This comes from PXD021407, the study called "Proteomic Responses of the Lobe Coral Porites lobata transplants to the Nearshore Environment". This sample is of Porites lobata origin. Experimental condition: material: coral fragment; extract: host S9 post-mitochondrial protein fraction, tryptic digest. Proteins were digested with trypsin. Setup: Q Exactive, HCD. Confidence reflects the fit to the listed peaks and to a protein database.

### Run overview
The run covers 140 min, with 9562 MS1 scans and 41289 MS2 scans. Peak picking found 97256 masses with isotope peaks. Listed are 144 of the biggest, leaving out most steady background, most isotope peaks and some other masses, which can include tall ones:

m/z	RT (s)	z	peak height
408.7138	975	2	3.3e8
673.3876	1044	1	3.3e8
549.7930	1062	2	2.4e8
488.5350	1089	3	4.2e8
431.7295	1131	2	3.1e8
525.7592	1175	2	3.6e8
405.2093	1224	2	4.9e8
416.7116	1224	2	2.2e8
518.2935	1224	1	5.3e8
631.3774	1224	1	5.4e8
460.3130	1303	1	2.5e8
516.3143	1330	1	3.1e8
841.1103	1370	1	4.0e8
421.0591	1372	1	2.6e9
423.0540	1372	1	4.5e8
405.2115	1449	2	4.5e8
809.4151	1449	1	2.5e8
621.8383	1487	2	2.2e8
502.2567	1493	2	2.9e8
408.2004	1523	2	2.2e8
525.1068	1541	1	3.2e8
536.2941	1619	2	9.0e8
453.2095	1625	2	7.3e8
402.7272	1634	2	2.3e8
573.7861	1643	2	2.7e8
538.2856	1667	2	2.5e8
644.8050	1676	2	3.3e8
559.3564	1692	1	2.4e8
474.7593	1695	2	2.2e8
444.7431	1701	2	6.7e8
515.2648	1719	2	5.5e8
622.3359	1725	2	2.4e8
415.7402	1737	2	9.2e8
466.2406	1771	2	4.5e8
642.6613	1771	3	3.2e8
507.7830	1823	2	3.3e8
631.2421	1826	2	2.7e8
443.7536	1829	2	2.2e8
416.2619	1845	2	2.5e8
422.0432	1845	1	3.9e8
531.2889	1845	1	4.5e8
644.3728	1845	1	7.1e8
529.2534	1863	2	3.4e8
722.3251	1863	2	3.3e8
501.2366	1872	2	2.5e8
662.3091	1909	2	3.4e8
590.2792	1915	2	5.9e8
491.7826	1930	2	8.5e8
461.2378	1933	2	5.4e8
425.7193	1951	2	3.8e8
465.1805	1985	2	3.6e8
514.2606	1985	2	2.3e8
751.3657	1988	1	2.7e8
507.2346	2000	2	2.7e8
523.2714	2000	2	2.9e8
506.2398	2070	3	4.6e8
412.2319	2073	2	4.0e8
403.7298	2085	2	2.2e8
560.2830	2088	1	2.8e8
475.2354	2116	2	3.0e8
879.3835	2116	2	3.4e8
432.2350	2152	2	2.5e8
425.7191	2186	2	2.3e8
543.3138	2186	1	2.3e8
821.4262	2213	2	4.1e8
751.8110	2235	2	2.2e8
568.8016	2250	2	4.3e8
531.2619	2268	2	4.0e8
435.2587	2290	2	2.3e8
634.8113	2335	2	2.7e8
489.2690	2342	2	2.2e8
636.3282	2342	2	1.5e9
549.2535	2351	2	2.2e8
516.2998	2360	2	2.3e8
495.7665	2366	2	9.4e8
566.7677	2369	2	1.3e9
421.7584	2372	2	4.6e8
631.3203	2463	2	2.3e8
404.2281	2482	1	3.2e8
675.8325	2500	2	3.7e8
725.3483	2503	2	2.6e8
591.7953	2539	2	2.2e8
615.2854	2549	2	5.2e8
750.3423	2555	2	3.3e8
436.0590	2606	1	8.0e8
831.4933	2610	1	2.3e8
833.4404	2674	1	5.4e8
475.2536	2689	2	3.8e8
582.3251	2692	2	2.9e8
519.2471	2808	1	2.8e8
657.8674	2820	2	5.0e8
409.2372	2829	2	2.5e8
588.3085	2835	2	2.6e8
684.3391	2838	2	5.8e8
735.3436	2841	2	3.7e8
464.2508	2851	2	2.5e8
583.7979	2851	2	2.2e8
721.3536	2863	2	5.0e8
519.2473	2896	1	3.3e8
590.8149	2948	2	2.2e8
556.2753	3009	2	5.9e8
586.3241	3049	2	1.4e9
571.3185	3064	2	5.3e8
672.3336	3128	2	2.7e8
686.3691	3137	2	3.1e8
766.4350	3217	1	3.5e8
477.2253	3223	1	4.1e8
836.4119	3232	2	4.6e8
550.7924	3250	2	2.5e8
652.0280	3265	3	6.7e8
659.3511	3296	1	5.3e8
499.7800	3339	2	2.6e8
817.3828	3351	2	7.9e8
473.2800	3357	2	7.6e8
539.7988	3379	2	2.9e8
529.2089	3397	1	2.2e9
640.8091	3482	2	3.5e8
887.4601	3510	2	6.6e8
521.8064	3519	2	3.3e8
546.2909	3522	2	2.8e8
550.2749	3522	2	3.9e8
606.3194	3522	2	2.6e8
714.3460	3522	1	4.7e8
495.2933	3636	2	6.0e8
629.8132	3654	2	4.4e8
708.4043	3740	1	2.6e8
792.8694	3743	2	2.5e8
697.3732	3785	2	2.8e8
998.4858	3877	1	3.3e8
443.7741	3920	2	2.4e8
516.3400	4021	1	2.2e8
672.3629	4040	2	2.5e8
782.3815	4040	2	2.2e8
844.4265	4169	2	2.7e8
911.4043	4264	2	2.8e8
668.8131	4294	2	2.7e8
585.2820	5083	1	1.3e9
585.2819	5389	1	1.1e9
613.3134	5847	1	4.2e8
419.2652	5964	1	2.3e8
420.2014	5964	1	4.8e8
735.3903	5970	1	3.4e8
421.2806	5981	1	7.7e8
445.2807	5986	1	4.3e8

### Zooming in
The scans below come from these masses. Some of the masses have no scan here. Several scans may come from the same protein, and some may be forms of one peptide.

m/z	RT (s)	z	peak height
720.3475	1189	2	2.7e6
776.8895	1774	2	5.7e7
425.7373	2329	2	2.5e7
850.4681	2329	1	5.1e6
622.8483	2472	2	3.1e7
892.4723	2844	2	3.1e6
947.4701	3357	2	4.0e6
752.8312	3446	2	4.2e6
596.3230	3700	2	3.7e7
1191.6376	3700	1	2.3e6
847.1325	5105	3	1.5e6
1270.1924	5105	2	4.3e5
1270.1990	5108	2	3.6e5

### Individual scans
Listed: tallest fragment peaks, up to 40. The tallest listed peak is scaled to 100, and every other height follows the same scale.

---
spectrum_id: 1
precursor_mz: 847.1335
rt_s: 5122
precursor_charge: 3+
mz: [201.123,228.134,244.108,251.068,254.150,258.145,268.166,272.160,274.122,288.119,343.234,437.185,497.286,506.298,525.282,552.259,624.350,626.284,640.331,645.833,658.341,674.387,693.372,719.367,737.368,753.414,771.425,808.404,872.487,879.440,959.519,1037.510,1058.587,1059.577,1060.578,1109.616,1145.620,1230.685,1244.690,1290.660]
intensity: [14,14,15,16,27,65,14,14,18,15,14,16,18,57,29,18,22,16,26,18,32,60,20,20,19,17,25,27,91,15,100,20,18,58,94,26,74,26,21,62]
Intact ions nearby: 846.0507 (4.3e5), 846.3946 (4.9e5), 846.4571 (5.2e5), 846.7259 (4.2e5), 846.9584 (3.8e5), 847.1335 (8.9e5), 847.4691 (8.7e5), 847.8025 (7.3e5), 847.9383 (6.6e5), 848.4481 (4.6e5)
What it could be:
* LSAVSEAIPALGWVSVSPTPAPYVK (99%)
Protein: Adenylyl cyclase-associated protein (PLOB_00029836, A0ABN8NUV2)
Fragment matches: y9 (959.519), y8 (872.487), y11 (1145.620), int SAV (258.145), y6 (674.387), y4 (506.298), b7 (658.341), int PALGW (525.282), b3-H2O (254.150), b12 (1109.616), b7-H2O (640.331), b8 (771.425), int PALGWV (624.350), y12 (1244.690), y10 (1058.587), b8-H2O (753.414), int SEA (288.119), int GW (244.108), b3 (272.160), b2 (201.123)

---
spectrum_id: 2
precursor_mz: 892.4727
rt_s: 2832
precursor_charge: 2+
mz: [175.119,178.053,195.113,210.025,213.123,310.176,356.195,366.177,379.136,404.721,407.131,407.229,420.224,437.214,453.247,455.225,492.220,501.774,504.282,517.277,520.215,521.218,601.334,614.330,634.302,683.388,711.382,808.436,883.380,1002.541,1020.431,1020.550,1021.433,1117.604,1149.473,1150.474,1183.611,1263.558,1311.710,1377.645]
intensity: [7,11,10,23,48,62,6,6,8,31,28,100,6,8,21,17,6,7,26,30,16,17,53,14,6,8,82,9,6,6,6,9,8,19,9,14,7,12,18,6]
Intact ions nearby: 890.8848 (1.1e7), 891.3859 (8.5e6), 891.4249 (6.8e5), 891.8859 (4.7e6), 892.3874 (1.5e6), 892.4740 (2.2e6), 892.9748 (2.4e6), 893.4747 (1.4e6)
What it could be:
* ASAGSVPPPPPPGPAPPPPP (80%)
* ASAGSVPPPPPPGAPPPPPP (10%)
Two adjacent residues could be the other way round.
Protein: Adenylyl cyclase-associated protein (PLOB_00029836, A0ABN8NUV2), if the peptide is right
Fragment matches (top candidate): y4 (407.229), y3 (310.176), y2 (213.123), int PPPGPA (517.277), y5 (504.282), y12 (1117.604), y14 (1311.710), b6-H2O (455.225), y2-H2O (195.113), y11 (1020.550), int PPGPA (420.224)

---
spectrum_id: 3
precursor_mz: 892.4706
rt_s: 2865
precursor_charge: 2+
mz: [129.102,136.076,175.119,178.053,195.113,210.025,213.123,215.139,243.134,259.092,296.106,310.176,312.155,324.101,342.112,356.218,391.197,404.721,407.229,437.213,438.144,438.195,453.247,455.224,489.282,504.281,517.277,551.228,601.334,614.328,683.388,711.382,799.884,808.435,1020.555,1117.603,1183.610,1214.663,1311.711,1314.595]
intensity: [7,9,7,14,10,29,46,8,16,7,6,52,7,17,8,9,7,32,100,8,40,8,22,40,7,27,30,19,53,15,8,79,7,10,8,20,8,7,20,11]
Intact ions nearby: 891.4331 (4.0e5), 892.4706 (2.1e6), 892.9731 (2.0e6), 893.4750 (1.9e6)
What it could be:
* ASAGSVPPPPPPGPAPPPPP (85%)
* ASAGSVPPPPPPGAPPPPPP (5%)
Two adjacent residues could be the other way round.
Protein: Adenylyl cyclase-associated protein (PLOB_00029836, A0ABN8NUV2)
Fragment matches (top candidate): y4 (407.229), y3 (310.176), y2 (213.123), b6-H2O (455.224), int PPPGPA (517.277), y5 (504.281), y14 (1311.711), y12 (1117.603), y2-H2O (195.113), y11 (1020.555), y13 (1214.663)

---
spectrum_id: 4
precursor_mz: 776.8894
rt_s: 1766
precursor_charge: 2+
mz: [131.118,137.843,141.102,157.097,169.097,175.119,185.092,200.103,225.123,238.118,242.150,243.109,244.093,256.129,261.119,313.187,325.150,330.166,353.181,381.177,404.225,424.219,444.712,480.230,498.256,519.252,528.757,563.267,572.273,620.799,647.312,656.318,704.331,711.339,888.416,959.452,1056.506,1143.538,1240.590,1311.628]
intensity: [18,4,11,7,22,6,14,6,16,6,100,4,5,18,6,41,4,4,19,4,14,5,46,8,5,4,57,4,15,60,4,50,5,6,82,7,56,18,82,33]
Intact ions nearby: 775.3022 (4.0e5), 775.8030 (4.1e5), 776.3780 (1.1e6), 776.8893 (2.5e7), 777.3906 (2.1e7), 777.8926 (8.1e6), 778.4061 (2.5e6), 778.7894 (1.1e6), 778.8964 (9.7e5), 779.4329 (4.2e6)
What it could be:
* IQAPSPAPSGQDTQR (99%)
Protein: Adenylyl cyclase-associated protein (PLOB_00029836, A0ABN8NUV2)
Fragment matches: b2 (242.150), y12 (1240.590), y8 (888.416), y12++ (620.799), y10++ (528.757), y10 (1056.506), y13++ (656.318), y8++ (444.712), b3 (313.187), y13 (1311.628), int AP (169.097), int APSP (353.181), int APS (256.129), y11 (1143.538), b2-NH3 (225.123), y11++ (572.273), y3 (404.225), int PS (185.092), int AP-CO (141.102), y9++ (480.230), y9 (959.452), int PS-CO (157.097), y14-H2O++ (711.339), y1 (175.119), int APS-H2O (238.118), int QA (200.103), y6 (704.331), int QD (244.093), y5 (647.312), y4 (519.252), y11-H2O++ (563.267)

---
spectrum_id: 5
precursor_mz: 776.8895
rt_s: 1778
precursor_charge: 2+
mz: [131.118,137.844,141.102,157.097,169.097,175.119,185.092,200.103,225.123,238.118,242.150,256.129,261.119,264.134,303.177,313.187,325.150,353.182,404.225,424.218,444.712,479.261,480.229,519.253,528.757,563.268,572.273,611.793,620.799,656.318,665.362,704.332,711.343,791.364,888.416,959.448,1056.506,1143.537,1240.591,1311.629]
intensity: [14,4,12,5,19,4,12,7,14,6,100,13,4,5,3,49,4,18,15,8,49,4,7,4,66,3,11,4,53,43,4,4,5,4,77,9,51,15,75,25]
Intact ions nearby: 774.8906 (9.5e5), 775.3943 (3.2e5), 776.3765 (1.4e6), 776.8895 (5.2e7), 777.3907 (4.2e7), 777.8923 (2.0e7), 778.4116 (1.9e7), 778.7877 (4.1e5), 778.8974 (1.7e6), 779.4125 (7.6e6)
The same precursor as scan 4 and at about the same time. Shared peaks include that scan's y10, y10++, y11, y11++, y12, y12++, y13 and y13++.
What it could be:
* IQAPSPAPSGQDTQR (99%)
Protein: Adenylyl cyclase-associated protein (PLOB_00029836, A0ABN8NUV2)
Fragment matches: b2 (242.150), y8 (888.416), y12 (1240.591), y10++ (528.757), y12++ (620.799), y10 (1056.506), y8++ (444.712), b3 (313.187), y13++ (656.318), y13 (1311.629), int AP (169.097), int APSP (353.182), y11 (1143.537), y3 (404.225), b2-NH3 (225.123), int APS (256.129), int PS (185.092), int AP-CO (141.102), y11++ (572.273), y9 (959.448), int QA (200.103), y9++ (480.229), int APS-H2O (238.118), int PS-CO (157.097), y14-H2O++ (711.343), y4 (519.253), b7 (665.362), y7 (791.364), y6 (704.332), b5-H2O (479.261), y12-H2O++ (611.793), y1 (175.119), y11-H2O++ (563.268), y2 (303.177)

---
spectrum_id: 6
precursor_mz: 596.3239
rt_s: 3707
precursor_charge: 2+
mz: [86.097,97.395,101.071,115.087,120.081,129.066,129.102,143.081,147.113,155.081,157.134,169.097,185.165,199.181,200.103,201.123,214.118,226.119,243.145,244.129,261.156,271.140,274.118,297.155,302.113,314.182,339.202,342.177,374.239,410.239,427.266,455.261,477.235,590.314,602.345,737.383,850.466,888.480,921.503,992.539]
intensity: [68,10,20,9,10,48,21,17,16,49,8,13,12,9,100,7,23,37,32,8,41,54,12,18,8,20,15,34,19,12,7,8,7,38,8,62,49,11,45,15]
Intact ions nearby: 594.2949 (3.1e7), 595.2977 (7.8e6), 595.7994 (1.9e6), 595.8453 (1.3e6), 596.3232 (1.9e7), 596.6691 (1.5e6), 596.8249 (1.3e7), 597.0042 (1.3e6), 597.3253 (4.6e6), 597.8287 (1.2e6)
What it could be:
* GAAAALFSEINK (99%)
Protein: Adenylyl cyclase-associated protein (PLOB_00029836, A0ABN8NUV2)
Fragment matches: b3 (200.103), imm. L/I (86.097), y6 (737.383), b4 (271.140), y7 (850.466), b2 (129.066), y8 (921.503), y2 (261.156), y5 (590.314), b5 (342.177), y2-H2O (243.145), int AAA (214.118), y1-H2O (129.102), a5 (314.182), a2 (101.071), y3 (374.239), int AA (143.081), y1 (147.113), y9 (992.539), imm. F (120.081), int AA-CO (115.087), b6 (455.261), y2-NH3 (244.129), a6 (427.266), int LFSE (477.235)

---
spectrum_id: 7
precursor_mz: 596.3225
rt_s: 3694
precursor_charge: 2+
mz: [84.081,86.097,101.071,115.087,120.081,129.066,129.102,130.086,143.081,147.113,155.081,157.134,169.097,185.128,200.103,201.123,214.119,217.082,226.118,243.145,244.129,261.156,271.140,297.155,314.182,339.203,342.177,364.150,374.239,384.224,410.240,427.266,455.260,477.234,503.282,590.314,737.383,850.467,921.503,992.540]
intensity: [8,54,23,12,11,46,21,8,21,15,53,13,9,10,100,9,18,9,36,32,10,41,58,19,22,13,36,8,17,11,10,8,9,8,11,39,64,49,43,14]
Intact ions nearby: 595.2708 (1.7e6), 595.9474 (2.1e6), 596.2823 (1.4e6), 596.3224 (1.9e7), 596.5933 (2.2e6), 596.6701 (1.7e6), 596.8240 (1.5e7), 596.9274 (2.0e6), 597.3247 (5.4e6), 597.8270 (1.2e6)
The same precursor as scan 6 and at about the same time. Recurring here: scan 6's y1, y2, y3, y5, y6, y7, y8 and y9.
What it could be:
* GAAAALFSEINK (99%)
Protein: Adenylyl cyclase-associated protein (PLOB_00029836, A0ABN8NUV2)
Fragment matches: b3 (200.103), y6 (737.383), b4 (271.140), imm. L/I (86.097), y7 (850.467), b2 (129.066), y8 (921.503), y2 (261.156), y5 (590.314), b5 (342.177), y2-H2O (243.145), a2 (101.071), a5 (314.182), y1-H2O (129.102), int AA (143.081), int AAA (214.119), y3 (374.239), y1 (147.113), y9 (992.540), int AL-CO (157.134), int AA-CO (115.087), y4 (503.282), imm. F (120.081), int AL (185.128), y2-NH3 (244.129), int SE (217.082), b6 (455.260), y1-NH3 (130.086), a6 (427.266), int LFSE (477.234), imm. K-NH3 (84.081), int FSE (364.150)

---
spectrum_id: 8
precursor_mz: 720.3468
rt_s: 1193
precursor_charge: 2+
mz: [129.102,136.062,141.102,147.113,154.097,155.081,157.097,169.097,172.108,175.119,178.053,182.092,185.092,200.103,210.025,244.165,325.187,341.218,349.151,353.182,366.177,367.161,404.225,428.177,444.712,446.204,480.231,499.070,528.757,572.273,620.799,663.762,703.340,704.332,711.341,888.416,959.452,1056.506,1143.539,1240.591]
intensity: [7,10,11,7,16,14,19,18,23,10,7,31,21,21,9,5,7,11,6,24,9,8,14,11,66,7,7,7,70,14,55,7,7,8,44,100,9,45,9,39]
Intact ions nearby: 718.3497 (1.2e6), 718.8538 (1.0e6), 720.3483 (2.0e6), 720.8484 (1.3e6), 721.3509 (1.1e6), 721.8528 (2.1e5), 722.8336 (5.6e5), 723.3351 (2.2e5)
Relative to scan 4, the neutral mass is about 113.09 Da lighter. The peaks in common include that scan's y9, y9++, y10, y10++, y11, y11++, y12 and y12++. Shifted by that mass: scan 4's b3 to 200.103 (b2 here).
What it could be:
* QAPSPAPSGQDTQR (99%)
Protein: Adenylyl cyclase-associated protein (PLOB_00029836, A0ABN8NUV2)
Fragment matches: y8 (888.416), y10++ (528.757), y8++ (444.712), y12++ (620.799), y10 (1056.506), p-H2O++ (711.341), y12 (1240.591), b2-H2O (182.092), int APSP (353.182), a2 (172.108), b2 (200.103), int PS (185.092), int PS-CO (157.097), int AP (169.097), y11++ (572.273), y3 (404.225), int AP-CO (141.102), y1 (175.119), y11 (1143.539), b4-H2O (366.177), y9 (959.452), y6 (704.332), b4-NH3 (367.161), y9++ (480.231)

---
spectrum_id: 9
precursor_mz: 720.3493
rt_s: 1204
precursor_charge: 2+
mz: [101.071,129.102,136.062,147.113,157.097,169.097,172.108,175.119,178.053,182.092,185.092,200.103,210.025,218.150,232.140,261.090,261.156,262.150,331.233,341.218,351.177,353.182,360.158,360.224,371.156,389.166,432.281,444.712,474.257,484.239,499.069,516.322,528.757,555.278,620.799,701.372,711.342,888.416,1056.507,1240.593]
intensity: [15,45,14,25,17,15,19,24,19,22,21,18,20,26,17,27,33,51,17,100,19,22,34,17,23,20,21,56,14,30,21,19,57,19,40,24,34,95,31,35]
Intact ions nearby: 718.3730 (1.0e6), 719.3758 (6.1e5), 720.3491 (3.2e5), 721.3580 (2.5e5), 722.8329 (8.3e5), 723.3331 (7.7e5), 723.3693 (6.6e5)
The same precursor as scan 8 and at about the same time. Recurring here: scan 8's b2, y1, y8, y8++, y10, y10++, y12 and y12++.
What it could be:
* QAPSPAPSGQDTQR (65%)
Protein: Adenylyl cyclase-associated protein (PLOB_00029836, A0ABN8NUV2), if the peptide is right
Fragment matches: y8 (888.416), y10++ (528.757), y8++ (444.712), y12++ (620.799), y12 (1240.593), p-H2O++ (711.342), y10 (1056.507), y1 (175.119), int APSP (353.182), b2-H2O (182.092), a2 (172.108), b2 (200.103), a1 (101.071)

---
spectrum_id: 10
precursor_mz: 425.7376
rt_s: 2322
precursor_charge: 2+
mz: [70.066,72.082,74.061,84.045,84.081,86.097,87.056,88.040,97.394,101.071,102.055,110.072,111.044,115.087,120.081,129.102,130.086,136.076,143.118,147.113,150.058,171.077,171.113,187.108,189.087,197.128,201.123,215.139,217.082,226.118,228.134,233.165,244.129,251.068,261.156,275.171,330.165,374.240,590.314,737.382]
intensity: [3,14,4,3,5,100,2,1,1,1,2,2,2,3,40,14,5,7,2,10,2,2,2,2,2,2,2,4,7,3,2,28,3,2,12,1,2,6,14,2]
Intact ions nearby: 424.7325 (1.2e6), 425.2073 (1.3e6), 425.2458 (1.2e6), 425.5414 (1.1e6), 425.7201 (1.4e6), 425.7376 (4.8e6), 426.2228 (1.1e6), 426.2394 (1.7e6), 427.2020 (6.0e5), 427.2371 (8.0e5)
Against scan 7, the neutral mass is about 341.17 Da lighter. The peaks in common include scan 7's y1, y3 and y6.
What it could be:
* LFSEINK (95%)
Protein: Adenylyl cyclase-associated protein (PLOB_00029836, A0ABN8NUV2)
Fragment matches: imm. L/I (86.097), imm. F (120.081), a2 (233.165), y1-H2O (129.102), b5 (590.314), b2 (261.156), y1 (147.113), int SE (217.082), y3 (374.240), y1-NH3 (130.086), imm. K-NH3 (84.081), y2-NH3 (244.129), imm. E-H2O (84.045), y6 (737.382), int SE-CO (189.087), imm. E (102.055), int IN (228.134), int SEI (330.165), imm. N (87.056)

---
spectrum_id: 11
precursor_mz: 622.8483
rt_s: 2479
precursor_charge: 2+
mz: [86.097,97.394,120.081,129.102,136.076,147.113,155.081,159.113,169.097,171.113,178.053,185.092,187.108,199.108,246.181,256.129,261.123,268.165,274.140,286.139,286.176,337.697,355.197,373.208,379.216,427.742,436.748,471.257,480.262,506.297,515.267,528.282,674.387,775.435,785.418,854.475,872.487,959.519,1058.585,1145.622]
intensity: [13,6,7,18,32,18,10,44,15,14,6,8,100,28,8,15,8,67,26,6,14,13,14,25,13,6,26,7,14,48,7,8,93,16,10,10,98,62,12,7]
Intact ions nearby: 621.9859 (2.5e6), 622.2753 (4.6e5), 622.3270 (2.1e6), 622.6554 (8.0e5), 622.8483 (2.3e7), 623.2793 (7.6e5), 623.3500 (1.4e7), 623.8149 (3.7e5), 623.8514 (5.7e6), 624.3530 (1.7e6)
Compared with scan 1, this peptide measures about 1294.70 Da lighter. Recurring here: that scan's y4, y6, y8, y9, y10 and y11.
What it could be:
* VSVSPTPAPYVK (99%)
Protein: Adenylyl cyclase-associated protein (PLOB_00029836, A0ABN8NUV2)
Fragment matches: b2 (187.108), y8 (872.487), y6 (674.387), b3-H2O (268.165), y9 (959.519), y4 (506.297), a2 (159.113), imm. Y (136.076), int PT (199.108), y8++ (436.748), int SVS (274.140), b4 (373.208), y1-H2O (129.102), y1 (147.113), y7 (775.435), b2-H2O (169.097), int SVS-H2O (256.129), int PT-CO (171.113), b4-H2O (355.197), y9++ (480.262), b3 (286.176), y6++ (337.697), y7-H2O++ (379.216), y10 (1058.585), y8-H2O (854.475), int SP (185.092), int PAPYV (528.282), y2 (246.181), int PY (261.123), y9-H2O++ (471.257), y11 (1145.622), int SPT (286.139), y8-H2O++ (427.742)

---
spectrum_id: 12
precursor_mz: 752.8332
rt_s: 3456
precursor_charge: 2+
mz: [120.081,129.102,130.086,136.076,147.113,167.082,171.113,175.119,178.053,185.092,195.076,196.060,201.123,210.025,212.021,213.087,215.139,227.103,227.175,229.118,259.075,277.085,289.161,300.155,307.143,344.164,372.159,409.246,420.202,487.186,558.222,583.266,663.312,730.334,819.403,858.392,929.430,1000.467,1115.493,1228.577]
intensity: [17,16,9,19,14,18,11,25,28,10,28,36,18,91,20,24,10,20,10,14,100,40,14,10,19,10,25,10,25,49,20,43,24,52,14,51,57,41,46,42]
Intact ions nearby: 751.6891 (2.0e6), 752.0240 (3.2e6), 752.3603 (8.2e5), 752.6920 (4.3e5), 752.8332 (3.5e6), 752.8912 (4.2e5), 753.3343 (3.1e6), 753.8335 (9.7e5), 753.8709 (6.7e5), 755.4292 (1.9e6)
What it could be:
* EM(ox)LDAAQFFM(ox)NR (99%)
Protein: Adenylyl cyclase-associated protein (PLOB_00029836, A0ABN8NUV2)
Fragment matches: b2-H2O (259.075), y7 (929.430), y5 (730.334), y6 (858.392), b4-H2O (487.186), y9 (1115.493), y4 (583.266), y10 (1228.577), y8 (1000.467), b2 (277.085), y1 (175.119), b3-H2O (372.159), b2-CH4SO (213.087), b5-H2O (558.222), int LD-CO (201.123), imm. F (120.081), int LD (229.118), y2 (289.161), int LDA (300.155)

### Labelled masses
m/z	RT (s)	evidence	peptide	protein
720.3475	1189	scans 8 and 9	QAPSPAPSGQDTQR	Adenylyl cyclase-associated protein (A0ABN8NUV2)
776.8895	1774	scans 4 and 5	IQAPSPAPSGQDTQR	Adenylyl cyclase-associated protein (A0ABN8NUV2)
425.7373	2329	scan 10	LFSEINK	Adenylyl cyclase-associated protein (A0ABN8NUV2)
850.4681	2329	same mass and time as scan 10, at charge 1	LFSEINK	Adenylyl cyclase-associated protein (A0ABN8NUV2)
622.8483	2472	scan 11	VSVSPTPAPYVK	Adenylyl cyclase-associated protein (A0ABN8NUV2)
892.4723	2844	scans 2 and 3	ASAGSVPPPPPPGPAPPPPP	Adenylyl cyclase-associated protein (A0ABN8NUV2)
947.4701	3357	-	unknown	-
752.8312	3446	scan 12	EM(ox)LDAAQFFM(ox)NR	Adenylyl cyclase-associated protein (A0ABN8NUV2)
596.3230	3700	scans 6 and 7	GAAAALFSEINK	Adenylyl cyclase-associated protein (A0ABN8NUV2)
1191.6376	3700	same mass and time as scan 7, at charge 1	GAAAALFSEINK	Adenylyl cyclase-associated protein (A0ABN8NUV2)
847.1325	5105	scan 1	LSAVSEAIPALGWVSVSPTPAPYVK	Adenylyl cyclase-associated protein (A0ABN8NUV2)
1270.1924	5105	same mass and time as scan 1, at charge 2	LSAVSEAIPALGWVSVSPTPAPYVK	Adenylyl cyclase-associated protein (A0ABN8NUV2)
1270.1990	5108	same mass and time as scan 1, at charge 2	LSAVSEAIPALGWVSVSPTPAPYVK	Adenylyl cyclase-associated protein (A0ABN8NUV2)

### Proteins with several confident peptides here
- Scans 1, 3, 4, 5, 6, 7, 8, 10, 11 and 12: 8 peptides of Adenylyl cyclase-associated protein (PLOB_00029836, A0ABN8NUV2). These scans cover residues 125-161, 210-229 and 231-257 of its 464 residues. Scans 2 and 9 may belong here too.